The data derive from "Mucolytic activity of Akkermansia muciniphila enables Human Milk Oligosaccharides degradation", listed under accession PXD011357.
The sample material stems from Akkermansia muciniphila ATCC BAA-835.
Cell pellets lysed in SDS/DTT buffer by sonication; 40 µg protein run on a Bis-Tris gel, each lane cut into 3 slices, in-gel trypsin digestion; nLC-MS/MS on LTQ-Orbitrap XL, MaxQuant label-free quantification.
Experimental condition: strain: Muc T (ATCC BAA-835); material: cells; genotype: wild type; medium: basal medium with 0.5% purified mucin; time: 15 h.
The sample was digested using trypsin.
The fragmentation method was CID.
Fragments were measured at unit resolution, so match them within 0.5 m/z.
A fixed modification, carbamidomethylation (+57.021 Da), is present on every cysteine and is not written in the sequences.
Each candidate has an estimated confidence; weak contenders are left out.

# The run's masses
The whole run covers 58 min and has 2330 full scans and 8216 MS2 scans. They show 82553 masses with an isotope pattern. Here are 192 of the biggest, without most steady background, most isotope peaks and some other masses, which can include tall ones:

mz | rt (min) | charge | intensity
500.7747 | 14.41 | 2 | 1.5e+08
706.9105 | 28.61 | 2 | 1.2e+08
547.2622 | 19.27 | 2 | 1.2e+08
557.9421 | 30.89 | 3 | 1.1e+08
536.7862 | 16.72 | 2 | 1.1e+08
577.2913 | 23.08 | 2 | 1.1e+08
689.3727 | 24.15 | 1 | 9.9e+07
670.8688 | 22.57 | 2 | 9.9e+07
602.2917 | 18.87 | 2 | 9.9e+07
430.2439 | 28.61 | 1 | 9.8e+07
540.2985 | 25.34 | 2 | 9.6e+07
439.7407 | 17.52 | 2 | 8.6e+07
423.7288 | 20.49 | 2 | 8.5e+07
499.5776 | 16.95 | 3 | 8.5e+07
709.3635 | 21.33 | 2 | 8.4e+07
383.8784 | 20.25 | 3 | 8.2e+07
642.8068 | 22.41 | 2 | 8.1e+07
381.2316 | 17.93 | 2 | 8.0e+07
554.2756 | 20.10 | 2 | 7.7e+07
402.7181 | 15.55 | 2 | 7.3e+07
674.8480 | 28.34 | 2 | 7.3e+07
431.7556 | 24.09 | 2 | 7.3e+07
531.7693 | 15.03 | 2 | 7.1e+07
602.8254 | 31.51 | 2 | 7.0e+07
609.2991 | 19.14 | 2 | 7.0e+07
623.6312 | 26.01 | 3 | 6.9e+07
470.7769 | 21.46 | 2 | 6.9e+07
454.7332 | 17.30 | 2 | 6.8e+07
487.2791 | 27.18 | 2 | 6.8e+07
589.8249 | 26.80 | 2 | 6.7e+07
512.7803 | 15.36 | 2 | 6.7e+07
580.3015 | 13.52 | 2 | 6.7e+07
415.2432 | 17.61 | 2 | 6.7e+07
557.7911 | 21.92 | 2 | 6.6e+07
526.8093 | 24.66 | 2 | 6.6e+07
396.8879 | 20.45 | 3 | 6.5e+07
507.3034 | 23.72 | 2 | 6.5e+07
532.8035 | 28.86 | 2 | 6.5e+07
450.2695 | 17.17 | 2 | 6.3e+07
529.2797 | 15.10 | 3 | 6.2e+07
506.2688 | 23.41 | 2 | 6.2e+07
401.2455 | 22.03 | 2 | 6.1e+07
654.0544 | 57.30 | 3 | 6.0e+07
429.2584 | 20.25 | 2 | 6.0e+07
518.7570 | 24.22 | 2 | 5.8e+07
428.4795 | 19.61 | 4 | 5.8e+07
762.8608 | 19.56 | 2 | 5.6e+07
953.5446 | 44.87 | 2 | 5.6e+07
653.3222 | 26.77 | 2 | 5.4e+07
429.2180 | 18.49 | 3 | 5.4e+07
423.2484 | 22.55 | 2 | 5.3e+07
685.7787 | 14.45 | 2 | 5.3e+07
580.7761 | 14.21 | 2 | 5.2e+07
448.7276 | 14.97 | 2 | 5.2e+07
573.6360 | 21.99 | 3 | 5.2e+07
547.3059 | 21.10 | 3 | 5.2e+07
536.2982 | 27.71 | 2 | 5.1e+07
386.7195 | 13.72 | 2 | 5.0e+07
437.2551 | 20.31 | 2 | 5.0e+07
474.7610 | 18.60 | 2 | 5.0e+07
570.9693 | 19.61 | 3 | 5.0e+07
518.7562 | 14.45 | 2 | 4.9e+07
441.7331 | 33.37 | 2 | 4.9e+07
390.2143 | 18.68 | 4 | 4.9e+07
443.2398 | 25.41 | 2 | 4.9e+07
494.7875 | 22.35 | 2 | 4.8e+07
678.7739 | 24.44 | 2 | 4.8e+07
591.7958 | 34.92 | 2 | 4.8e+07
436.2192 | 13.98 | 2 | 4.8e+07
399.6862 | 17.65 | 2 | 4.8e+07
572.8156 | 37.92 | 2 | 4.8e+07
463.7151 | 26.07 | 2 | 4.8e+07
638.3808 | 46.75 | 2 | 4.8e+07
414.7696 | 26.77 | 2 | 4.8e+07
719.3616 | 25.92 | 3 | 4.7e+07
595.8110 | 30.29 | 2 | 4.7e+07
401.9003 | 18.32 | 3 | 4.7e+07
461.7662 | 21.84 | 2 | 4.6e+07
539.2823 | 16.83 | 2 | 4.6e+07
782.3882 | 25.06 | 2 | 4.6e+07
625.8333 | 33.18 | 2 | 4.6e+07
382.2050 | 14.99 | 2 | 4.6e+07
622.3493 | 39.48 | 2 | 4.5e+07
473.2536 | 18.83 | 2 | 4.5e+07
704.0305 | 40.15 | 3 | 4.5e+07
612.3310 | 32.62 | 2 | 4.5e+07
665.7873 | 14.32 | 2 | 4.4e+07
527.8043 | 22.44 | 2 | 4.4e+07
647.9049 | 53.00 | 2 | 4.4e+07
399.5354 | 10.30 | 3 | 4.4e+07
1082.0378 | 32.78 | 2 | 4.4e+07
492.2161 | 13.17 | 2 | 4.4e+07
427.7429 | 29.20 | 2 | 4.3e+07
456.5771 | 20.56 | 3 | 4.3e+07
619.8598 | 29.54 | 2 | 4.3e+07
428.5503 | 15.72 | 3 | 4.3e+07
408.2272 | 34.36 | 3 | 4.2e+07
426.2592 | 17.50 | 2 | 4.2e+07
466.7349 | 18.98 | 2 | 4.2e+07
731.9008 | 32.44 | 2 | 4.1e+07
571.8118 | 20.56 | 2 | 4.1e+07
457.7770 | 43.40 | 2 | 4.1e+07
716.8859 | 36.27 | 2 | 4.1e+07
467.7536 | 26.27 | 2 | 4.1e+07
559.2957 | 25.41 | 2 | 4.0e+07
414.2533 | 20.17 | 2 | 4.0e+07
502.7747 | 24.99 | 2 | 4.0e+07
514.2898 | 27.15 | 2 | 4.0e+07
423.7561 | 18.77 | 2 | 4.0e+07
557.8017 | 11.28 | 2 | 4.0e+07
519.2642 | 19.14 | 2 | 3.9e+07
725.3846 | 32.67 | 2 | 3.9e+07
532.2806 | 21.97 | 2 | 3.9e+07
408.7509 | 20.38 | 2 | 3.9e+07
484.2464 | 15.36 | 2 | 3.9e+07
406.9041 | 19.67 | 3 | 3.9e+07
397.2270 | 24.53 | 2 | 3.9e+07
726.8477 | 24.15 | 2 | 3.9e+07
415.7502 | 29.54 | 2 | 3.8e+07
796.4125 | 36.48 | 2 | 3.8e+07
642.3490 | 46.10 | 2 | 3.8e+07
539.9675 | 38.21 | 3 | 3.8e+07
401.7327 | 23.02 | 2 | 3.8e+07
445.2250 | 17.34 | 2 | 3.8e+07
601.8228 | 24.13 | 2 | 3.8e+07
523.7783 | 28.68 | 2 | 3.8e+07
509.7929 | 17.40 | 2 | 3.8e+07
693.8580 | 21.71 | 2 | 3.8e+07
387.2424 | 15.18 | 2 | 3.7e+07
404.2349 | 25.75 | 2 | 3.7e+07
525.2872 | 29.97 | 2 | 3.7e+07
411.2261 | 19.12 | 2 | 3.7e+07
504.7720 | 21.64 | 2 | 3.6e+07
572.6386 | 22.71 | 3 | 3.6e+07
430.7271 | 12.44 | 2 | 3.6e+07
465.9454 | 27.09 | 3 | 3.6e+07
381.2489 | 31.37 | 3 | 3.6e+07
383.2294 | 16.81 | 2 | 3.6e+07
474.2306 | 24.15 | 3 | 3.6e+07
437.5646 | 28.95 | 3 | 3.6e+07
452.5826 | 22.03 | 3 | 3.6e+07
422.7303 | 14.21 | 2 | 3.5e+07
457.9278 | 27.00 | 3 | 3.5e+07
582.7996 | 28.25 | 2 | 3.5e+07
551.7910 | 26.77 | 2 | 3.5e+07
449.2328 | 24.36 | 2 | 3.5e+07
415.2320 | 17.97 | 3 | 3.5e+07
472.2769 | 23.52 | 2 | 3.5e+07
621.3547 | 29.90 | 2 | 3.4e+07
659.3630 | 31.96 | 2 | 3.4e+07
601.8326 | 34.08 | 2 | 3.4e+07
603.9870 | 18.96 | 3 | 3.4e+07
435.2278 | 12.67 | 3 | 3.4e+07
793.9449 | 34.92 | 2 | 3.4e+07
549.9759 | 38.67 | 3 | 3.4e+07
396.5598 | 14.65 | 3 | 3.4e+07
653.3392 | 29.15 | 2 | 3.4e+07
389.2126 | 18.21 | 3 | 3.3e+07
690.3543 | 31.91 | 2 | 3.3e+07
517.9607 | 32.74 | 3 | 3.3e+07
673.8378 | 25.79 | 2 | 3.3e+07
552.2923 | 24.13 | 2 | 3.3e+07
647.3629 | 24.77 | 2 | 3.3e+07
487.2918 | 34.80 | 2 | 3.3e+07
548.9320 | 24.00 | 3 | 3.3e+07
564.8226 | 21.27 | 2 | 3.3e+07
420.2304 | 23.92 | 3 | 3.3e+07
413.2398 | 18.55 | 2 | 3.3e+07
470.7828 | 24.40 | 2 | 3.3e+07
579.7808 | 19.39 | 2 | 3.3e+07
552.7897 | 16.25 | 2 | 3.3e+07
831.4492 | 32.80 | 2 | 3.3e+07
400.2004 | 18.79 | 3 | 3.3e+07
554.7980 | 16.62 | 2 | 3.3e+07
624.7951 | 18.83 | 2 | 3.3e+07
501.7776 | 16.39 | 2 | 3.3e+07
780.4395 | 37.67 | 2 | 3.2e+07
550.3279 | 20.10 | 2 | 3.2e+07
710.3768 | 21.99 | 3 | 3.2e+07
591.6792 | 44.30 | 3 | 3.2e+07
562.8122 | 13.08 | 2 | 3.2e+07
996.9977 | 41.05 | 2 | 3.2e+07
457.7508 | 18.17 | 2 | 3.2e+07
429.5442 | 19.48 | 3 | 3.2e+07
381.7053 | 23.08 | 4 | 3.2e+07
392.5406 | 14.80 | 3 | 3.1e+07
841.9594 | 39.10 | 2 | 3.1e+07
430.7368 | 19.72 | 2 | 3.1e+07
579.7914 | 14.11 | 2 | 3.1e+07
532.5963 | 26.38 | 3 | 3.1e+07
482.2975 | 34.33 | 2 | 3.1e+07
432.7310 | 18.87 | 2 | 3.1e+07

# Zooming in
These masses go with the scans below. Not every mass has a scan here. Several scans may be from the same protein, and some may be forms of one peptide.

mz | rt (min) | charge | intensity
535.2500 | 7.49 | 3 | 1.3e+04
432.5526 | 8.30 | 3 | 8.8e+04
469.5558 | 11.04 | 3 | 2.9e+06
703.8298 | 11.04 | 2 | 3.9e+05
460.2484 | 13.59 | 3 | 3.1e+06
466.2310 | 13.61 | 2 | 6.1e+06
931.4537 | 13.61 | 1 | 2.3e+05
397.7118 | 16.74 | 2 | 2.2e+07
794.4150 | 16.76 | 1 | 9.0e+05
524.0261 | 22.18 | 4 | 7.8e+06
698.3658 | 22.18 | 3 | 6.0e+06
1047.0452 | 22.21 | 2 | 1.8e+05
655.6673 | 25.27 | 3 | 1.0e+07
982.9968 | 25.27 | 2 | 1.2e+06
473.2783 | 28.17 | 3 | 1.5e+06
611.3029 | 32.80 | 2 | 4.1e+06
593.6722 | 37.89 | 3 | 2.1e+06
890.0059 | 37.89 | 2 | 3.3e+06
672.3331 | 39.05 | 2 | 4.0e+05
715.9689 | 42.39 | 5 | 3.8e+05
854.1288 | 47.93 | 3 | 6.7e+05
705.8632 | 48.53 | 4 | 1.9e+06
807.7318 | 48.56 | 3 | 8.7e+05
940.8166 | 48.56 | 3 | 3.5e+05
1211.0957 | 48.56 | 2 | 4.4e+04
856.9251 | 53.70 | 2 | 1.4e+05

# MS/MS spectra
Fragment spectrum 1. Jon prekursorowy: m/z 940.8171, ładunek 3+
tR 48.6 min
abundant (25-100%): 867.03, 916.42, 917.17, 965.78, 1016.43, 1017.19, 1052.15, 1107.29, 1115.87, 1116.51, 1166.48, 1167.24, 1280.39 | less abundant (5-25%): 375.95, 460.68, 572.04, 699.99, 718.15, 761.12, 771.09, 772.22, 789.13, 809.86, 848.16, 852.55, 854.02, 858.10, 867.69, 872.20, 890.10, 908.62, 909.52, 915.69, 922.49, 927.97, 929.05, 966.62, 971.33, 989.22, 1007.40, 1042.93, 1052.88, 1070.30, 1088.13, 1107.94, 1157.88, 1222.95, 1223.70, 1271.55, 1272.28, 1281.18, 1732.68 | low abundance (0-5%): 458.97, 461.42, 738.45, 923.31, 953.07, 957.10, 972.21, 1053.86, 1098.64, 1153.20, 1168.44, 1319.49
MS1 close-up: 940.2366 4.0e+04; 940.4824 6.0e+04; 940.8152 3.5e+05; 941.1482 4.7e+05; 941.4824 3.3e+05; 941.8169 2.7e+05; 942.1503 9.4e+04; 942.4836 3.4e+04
Annotated peaks: b6 (718.15); y12^2 (761.12); y14-H2O^2 (858.10); y14^2 (867.03); y15^2 (916.42); y16-H2O^2 (957.10); y16^2 (965.78); b9-H2O (971.33); b9-H2O 13C (972.21); y17^2 (1016.43); y18-H2O^2 (1042.93); y18^2 (1052.15); y19-H2O^2 (1107.29); y19^2 (1115.87); y20^2 (1166.48); y21^2 (1222.95); y22-H2O^2 (1271.55); y22^2 (1280.39); y14 (1732.68)
Call: FLDLTQATVVPDWLECDRDKLTGK (prob. 90%)
Protein: Small ribosomal subunit protein uS4 (rpsD, B2UNG3)

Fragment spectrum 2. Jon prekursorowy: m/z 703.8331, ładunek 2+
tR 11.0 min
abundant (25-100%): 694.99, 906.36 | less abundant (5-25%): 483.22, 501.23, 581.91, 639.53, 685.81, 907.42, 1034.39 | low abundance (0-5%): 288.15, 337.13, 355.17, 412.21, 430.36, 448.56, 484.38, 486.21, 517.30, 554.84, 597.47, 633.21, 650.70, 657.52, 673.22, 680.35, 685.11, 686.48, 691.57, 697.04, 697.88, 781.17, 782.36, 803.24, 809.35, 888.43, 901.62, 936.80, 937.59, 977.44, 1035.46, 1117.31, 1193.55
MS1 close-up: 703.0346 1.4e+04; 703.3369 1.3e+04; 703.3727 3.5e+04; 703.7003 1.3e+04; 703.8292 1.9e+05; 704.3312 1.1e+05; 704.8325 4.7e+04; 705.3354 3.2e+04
Annotated peaks: b5-H2O (483.22); b5-H2O 13C (484.38); b5 (501.23); y5 (517.30); y11^2 (581.91); y12^2 (639.53); y6 (680.35); precursor-H2O^2 (694.99); y8 (906.36); y8 13C (907.42); b10 or y10 (1034.39)
Call: EDKGAPEYSGTPR (prob. 99%)
Protein: RNA helicase (Amuc_0452, B2UNH8)

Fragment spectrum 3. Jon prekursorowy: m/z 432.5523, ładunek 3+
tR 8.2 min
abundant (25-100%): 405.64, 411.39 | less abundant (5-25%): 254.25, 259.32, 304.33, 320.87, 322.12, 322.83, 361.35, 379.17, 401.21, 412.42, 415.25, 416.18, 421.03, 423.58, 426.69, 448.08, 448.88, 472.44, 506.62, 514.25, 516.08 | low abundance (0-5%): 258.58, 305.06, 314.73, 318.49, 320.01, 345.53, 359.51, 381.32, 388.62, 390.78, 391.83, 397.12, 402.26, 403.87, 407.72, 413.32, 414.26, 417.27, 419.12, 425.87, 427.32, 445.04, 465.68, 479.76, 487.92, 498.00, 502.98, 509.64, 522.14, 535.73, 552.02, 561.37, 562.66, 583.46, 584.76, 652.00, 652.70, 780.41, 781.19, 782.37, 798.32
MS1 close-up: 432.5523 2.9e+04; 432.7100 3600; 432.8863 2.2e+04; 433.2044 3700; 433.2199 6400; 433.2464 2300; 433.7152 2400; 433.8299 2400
Annotated peaks: b2 (254.25); y5^2 (322.83); y3 (379.17); b3 (401.21); y4 (516.08); b7 (780.41); y7 (798.32)
Call: RPFPPGQHGM[+15.9949]R (prob. 99%)
Protein: Small ribosomal subunit protein uS4 (rpsD, B2UNG3)

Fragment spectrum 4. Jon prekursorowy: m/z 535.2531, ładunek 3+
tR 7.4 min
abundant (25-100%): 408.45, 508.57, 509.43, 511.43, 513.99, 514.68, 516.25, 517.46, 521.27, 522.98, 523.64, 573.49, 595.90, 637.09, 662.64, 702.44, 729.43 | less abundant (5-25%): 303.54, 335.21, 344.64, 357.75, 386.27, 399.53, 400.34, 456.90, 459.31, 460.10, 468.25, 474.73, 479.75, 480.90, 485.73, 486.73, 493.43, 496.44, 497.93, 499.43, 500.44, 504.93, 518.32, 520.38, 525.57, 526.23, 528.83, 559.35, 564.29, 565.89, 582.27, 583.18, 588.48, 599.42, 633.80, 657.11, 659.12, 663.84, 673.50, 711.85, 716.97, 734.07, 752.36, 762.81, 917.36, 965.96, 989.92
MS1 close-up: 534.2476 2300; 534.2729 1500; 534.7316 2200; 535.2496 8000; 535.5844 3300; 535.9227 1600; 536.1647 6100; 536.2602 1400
Annotated peaks: y4 or y8^2 (459.31); b9^2 (508.57); b10^2 (573.49); y5 (588.48); b13^2 (729.43); y8 (917.36)
Call: RM[+15.9949]PQTGEEAESPQK (prob. 85%); or something unlisted (prob. 15%)
Protein: RNA helicase (Amuc_0452, B2UNH8)

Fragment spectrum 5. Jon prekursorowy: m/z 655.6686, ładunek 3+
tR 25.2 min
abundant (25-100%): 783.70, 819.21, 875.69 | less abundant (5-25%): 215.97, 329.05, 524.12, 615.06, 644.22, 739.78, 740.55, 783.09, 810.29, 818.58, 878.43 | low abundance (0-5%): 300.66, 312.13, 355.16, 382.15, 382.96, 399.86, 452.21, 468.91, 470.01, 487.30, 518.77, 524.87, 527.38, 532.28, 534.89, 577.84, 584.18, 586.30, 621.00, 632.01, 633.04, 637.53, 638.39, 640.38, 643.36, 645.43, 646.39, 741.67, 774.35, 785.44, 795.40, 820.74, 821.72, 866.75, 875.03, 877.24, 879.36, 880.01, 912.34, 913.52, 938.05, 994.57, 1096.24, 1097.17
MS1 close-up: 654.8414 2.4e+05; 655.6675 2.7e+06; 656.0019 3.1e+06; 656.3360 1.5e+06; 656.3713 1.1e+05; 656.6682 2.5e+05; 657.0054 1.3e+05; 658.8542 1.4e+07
Annotated peaks: b2 (215.97); b3 (329.05); y14^2 (739.78); y15^2 (783.70); y16^2 (819.21); y17^2 (875.69); y10 (912.34); y10 13C (913.52)
Call: TNIASYSCRPGDVIAVGGK (prob. 90%)
Protein: Small ribosomal subunit protein uS4 (rpsD, B2UNG3)

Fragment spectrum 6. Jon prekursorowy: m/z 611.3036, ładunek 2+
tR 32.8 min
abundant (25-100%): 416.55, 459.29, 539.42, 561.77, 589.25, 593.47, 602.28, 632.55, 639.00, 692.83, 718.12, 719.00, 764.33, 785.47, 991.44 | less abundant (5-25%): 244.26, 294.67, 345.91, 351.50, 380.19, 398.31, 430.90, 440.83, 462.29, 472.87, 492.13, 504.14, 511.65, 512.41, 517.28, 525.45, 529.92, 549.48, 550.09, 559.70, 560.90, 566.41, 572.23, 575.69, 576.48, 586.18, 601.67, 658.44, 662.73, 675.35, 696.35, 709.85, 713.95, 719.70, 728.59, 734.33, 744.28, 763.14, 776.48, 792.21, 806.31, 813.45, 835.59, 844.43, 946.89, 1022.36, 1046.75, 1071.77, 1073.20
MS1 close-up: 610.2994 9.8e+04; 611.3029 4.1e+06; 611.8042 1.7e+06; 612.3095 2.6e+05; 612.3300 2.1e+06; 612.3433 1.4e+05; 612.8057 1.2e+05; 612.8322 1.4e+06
Annotated peaks: y4-H2O (398.31); b4 (459.29); y10^2 (561.77); b5-H2O (572.23); precursor-H2O^2 (602.28); b7 (806.31); y9 (991.44)
Call: VMDLMESGALR (prob. 99%)
Protein: RNA helicase (Amuc_0452, B2UNH8)

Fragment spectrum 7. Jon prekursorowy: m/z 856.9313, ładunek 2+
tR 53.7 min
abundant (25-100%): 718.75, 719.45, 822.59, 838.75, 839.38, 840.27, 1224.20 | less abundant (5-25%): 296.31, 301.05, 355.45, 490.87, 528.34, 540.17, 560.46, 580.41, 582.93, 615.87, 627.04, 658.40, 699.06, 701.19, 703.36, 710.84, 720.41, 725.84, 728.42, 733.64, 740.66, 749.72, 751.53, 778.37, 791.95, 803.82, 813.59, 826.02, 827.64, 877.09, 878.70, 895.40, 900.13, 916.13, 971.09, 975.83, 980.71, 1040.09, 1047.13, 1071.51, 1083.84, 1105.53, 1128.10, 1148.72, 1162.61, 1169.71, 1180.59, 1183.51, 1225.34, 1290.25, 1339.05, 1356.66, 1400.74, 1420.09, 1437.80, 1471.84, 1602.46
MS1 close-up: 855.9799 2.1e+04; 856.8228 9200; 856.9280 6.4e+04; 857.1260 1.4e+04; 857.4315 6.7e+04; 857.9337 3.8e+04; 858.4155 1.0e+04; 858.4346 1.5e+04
Annotated peaks: y12^2 (718.75)
Call: EFPDPSDIIYLEFK (prob. 30%); or something unlisted (prob. 70%)
Protein: Uncharacterized protein (Amuc_1144, B2UR85), if the peptide is right

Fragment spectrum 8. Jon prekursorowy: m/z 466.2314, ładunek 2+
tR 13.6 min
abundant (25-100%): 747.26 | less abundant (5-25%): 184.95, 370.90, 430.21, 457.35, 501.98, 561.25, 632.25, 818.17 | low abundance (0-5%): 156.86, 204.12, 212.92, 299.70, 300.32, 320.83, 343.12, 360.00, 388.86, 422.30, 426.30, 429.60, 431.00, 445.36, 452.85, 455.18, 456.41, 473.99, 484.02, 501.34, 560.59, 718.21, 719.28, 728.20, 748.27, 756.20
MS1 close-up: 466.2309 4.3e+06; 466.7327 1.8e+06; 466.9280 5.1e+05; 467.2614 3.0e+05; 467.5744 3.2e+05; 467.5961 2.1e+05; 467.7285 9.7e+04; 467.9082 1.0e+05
Annotated peaks: a2 (156.86); b2 (184.95); a4 (343.12); b4 (370.90); y4 (430.21); precursor-H2O^2 (457.35); b5 (501.98); y5 (561.25); y6 (632.25); b7 (728.20); y7 (747.26); y7 13C (748.27); y8 (818.17)
Call: IADAMPEGK (prob. 99%)
Protein: RNA helicase (Amuc_0452, B2UNH8)

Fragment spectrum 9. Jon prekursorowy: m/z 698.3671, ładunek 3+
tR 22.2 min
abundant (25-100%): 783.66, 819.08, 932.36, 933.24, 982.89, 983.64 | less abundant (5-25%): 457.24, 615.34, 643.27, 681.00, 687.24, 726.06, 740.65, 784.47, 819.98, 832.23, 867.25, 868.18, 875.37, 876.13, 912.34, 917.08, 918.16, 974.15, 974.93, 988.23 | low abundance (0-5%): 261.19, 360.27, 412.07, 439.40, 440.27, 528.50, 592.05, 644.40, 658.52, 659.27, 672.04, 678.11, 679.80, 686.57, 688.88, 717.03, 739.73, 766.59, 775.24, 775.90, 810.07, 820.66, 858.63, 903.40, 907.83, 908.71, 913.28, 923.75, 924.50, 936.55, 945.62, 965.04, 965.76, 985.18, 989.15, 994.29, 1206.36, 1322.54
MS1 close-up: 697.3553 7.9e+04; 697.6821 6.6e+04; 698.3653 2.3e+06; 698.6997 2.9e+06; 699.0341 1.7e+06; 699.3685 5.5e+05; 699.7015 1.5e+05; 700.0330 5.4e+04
Relative to scan 5, the neutral mass is about 128.10 Da heavier. The peaks in common include that scan's y10, y14^2, y15^2, y16^2 and y17^2. Moved by the same mass: that scan's b3 to 457.24 (b4 here).
Annotated peaks: y3 (261.19); y4 (360.27); b4 (457.24); y7 (643.27); y7 13C (644.40); y13^2 (658.52); b13^2 (726.06); y14^2 (739.73); y15^2 (783.66); y16^2 (819.08); b16^2 (867.25); y17^2 (875.37); y10 (912.34); y10 13C (913.28); b17^2 (917.08); y18^2 (932.36); b18^2 (945.62); b19^2 or y19-H2O^2 (974.15); y19^2 (982.89)
Call: KTNIASYSCRPGDVIAVGGK (prob. 99%)
Protein: Small ribosomal subunit protein uS4 (rpsD, B2UNG3)

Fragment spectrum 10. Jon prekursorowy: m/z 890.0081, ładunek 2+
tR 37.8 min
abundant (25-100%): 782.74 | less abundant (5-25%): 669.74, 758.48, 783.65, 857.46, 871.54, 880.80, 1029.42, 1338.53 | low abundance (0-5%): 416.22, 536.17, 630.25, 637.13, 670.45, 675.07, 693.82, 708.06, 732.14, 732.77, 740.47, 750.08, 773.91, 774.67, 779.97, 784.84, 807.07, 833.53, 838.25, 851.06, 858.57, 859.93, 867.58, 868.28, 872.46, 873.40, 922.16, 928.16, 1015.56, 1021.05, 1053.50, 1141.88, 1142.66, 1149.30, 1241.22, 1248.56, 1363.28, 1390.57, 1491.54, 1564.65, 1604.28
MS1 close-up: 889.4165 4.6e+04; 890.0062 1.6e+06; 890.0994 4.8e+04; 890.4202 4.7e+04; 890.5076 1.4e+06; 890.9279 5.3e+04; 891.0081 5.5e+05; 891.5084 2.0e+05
Annotated peaks: y5 (630.25); b6 (637.13); y12^2 (669.74); y6 (758.48); y14-H2O^2 (773.91); y14^2 (782.74); y7 (857.46); y7 13C (858.57); precursor-H2O^2 (880.80); y9 (1029.42); y10 (1142.66); b12 (1248.56); y12 (1338.53); y14 (1564.65)
Call: LTPEPVLTAVQVDQLR (prob. 99%)
Protein: RNA helicase (Amuc_0452, B2UNH8)

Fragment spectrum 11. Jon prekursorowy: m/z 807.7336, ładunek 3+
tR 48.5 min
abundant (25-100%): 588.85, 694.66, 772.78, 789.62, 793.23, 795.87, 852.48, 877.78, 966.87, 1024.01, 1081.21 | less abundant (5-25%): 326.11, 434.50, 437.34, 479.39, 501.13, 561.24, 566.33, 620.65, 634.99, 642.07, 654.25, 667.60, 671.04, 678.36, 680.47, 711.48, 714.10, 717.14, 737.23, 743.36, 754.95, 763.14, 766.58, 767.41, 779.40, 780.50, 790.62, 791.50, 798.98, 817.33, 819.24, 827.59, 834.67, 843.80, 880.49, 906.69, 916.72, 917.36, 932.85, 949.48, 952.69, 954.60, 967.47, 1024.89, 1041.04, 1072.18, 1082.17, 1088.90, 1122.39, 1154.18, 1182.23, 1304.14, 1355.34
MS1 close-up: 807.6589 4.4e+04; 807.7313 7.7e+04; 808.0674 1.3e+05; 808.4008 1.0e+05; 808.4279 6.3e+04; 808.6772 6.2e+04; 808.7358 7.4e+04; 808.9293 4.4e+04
Compared with scan 1, this peptide measures about 399.25 Da lighter. Shifted by that mass, divided by the ion's charge: that scan's y12^2 to 561.24 (y8^2 here), y14^2 to 667.60 (y10^2 here), y15^2 to 717.14 (y11^2 here), y16^2 to 766.58 (y12^2 here), y18^2 to 852.48 (y14^2 here).
Annotated peaks: y8^2 (561.24); b12-H2O^2 (642.07); y10^2 (667.60); y11^2 (717.14); y12^2 (766.58); b7 (789.62); b7 13C (790.62); y13^2 (817.33); y14^2 (852.48); y15^2 (916.72); y7-H2O (917.36); y16^2 (966.87); y18^2 (1081.21)
Call: FLDLTQATVVPDWLECDRDK (prob. 90%)
Protein: Small ribosomal subunit protein uS4 (rpsD, B2UNG3)

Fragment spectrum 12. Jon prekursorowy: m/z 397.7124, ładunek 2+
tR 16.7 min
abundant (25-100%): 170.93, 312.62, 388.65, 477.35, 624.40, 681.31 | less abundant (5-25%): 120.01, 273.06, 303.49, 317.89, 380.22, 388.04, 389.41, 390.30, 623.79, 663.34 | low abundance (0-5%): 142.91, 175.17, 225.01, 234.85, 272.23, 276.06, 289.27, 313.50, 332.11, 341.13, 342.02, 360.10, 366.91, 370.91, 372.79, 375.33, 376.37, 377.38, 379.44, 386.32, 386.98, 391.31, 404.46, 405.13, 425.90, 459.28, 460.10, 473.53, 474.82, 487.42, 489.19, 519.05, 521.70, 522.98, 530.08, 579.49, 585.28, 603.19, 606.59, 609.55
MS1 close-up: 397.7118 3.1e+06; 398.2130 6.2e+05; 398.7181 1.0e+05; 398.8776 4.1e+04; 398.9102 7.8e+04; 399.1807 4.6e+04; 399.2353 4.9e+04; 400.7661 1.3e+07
Annotated peaks: F immonium (120.01); b2 (170.93); y1 (175.17); y2 (276.06); y5^2 (312.62); b3 (317.89); precursor-H2O^2 (388.65); y3 (390.30); y3 13C (391.31); b4 (405.13); y4-H2O (459.28); y4 (477.35); b5 (519.05); y5 (624.40); y6-H2O (663.34); y6 (681.31)
Call: LGFSNTR (prob. 99%)
Protein: Small ribosomal subunit protein uS4 (rpsD, B2UNG3)

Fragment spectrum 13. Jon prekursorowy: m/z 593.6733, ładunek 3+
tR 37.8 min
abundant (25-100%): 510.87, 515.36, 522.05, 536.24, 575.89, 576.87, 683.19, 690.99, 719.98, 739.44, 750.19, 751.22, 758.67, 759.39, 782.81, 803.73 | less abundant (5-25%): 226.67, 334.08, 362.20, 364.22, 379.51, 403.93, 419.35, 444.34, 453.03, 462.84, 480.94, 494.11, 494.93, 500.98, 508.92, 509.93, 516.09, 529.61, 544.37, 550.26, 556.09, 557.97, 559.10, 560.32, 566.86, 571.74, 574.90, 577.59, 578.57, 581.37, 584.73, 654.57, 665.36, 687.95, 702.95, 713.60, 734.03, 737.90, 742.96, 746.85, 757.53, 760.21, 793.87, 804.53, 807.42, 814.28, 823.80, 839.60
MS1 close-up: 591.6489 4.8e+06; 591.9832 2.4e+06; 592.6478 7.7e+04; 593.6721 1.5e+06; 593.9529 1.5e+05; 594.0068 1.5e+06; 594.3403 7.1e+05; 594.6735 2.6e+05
Annotated peaks: y9^2 (515.36); y10^2 (571.74); y6 (758.67); y14^2 (782.81)
Call: LTPEPVLTAVQVDQLR (prob. 85%); or something unlisted (prob. 15%)
Protein: RNA helicase (Amuc_0452, B2UNH8)

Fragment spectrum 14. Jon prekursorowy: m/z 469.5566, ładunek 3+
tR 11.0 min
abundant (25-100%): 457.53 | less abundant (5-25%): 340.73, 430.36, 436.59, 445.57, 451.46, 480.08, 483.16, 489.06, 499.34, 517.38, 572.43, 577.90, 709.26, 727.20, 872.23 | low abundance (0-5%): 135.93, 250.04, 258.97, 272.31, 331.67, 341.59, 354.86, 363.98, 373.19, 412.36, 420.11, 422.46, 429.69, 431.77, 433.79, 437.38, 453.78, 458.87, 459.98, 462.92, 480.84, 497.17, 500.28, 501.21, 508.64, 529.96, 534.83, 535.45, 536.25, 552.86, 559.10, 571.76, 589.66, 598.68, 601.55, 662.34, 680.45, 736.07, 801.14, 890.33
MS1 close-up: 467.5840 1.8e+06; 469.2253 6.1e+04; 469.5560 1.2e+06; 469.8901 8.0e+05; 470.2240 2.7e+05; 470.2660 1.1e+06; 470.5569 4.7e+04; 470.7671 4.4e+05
Same neutral mass as scan 2, in a different charge state and at about the same time. Recurring here: that scan's b5, y5 and y6.
Annotated peaks: y6^2 (340.73); y4 or b4 (430.36); b8^2 or y8-NH3^2 (445.57); y8^2 (453.78); b9^2 or y9^2 (489.06); y5-H2O (499.34); y5-H2O 13C (500.28); b5 (501.21); y5 (517.38); y6 (680.45); b7-H2O (709.26); b7 (727.20)
Call: EDKGAPEYSGTPR (prob. 99%)
Protein: RNA helicase (Amuc_0452, B2UNH8)

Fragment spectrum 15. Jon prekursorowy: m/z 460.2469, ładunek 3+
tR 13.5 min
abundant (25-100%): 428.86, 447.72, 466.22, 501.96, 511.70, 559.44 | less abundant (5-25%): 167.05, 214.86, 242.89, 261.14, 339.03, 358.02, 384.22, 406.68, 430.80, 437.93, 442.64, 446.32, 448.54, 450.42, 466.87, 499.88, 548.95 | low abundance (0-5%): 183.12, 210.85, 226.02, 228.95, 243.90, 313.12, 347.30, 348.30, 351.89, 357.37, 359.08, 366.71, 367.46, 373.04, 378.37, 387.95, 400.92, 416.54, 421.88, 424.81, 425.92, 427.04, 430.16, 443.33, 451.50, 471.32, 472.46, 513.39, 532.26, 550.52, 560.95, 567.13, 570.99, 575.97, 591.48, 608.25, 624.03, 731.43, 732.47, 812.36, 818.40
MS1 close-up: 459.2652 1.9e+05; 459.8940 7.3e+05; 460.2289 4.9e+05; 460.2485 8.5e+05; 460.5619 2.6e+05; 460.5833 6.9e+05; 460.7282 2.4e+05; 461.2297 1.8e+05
Annotated peaks: b3-H2O (339.03); b3 (357.37); y7^2 (406.68); y4 (471.32); y9^2 (511.70); y10^2 (575.97); y7 (812.36)
Call: EVQPIPEDKPAR (prob. 75%); or something unlisted (prob. 25%)
Protein: RNA helicase (Amuc_0452, B2UNH8), if the peptide is right

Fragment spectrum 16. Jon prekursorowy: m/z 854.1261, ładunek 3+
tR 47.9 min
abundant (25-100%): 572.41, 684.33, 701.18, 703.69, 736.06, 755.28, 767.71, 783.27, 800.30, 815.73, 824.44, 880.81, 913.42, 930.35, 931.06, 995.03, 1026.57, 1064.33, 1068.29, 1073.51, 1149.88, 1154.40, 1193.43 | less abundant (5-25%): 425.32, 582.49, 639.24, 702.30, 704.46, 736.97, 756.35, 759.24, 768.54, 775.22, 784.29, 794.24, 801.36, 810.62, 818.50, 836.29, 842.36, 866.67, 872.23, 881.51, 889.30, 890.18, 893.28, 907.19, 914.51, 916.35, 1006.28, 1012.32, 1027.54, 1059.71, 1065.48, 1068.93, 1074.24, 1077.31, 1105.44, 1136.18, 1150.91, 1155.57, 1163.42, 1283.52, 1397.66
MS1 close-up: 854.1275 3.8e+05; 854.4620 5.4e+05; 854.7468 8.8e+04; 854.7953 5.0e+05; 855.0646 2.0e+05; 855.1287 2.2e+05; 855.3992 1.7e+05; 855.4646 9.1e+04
Annotated peaks: y3 (425.32); y4 (572.41); b11^2 (582.49); b12^2 (639.24); y5 (701.18); y5 13C (702.30); b13^2 (703.69); b14^2 (767.71); b7 or y6-NH3 (783.27); y6 (800.30); y6 13C (801.36); b15^2 (824.44); b8-H2O (836.29); b16^2 (880.81); y15^2 (889.30); y7 (913.42); y7 13C (914.51); b17^2 (930.35); b18^2 (995.03); y8 (1026.57); y8 13C (1027.54); b19-H2O^2 (1059.71); b10 (1064.33); b10 13C (1065.48); b19^2 (1068.29); b20^2 (1149.88); y9 (1154.40); y9 13C (1155.57); b11 (1163.42); b21^2 (1193.43); y10 (1283.52); y11 (1397.66)
Call: VPSKEEIAPIVNEQLIVEFYSR (prob. 99%)
Protein: Small ribosomal subunit protein uS4 (rpsD, B2UNG3)

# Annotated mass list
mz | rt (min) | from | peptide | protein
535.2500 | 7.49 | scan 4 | RM[+15.9949]PQTGEEAESPQK | RNA helicase (B2UNH8)
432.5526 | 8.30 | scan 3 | RPFPPGQHGM[+15.9949]R | rpsD
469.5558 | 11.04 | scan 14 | EDKGAPEYSGTPR | RNA helicase (B2UNH8)
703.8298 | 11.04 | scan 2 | EDKGAPEYSGTPR | RNA helicase (B2UNH8)
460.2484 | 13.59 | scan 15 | EVQPIPEDKPAR (uncertain) | RNA helicase (B2UNH8), if the peptide is right
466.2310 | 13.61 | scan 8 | IADAMPEGK | RNA helicase (B2UNH8)
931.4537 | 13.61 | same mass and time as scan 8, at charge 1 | IADAMPEGK | RNA helicase (B2UNH8)
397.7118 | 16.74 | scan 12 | LGFSNTR | rpsD
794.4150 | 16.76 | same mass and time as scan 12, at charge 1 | LGFSNTR | rpsD
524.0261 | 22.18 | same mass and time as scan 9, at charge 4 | KTNIASYSCRPGDVIAVGGK | rpsD
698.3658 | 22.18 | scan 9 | KTNIASYSCRPGDVIAVGGK | rpsD
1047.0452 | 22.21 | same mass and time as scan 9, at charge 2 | KTNIASYSCRPGDVIAVGGK | rpsD
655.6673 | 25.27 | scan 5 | TNIASYSCRPGDVIAVGGK | rpsD
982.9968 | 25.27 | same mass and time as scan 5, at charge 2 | TNIASYSCRPGDVIAVGGK | rpsD
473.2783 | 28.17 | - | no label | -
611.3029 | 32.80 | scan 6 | VMDLMESGALR | RNA helicase (B2UNH8)
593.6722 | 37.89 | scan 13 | LTPEPVLTAVQVDQLR | RNA helicase (B2UNH8)
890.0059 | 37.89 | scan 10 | LTPEPVLTAVQVDQLR | RNA helicase (B2UNH8)
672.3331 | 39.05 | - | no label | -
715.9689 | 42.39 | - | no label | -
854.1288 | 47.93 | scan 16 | VPSKEEIAPIVNEQLIVEFYSR | rpsD
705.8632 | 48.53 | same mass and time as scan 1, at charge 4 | FLDLTQATVVPDWLECDRDKLTGK | rpsD
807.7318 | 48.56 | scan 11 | FLDLTQATVVPDWLECDRDK | rpsD
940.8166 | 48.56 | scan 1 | FLDLTQATVVPDWLECDRDKLTGK | rpsD
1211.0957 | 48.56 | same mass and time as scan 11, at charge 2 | FLDLTQATVVPDWLECDRDK | rpsD
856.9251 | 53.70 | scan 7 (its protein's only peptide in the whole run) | EFPDPSDIIYLEFK (only a guess) | Uncharacterized protein (B2UR85), if the peptide is right (rests on one peptide)

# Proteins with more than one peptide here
- Scans 1, 3, 5, 9, 11, 12 and 16: 7 peptides of Small ribosomal subunit protein uS4 (rpsD, B2UNG3). These scans cover residues 29-39, 102-108, 126-145, 155-178 and 182-203 of its 203 residues.
- Scans 2, 4, 6, 8, 10, 13 and 14: 5 peptides of RNA helicase (Amuc_0452, B2UNH8). These scans cover residues 135-145, 172-180, 367-382, 444-457 and 540-552 of its 604 residues. Scan 15 may belong here too.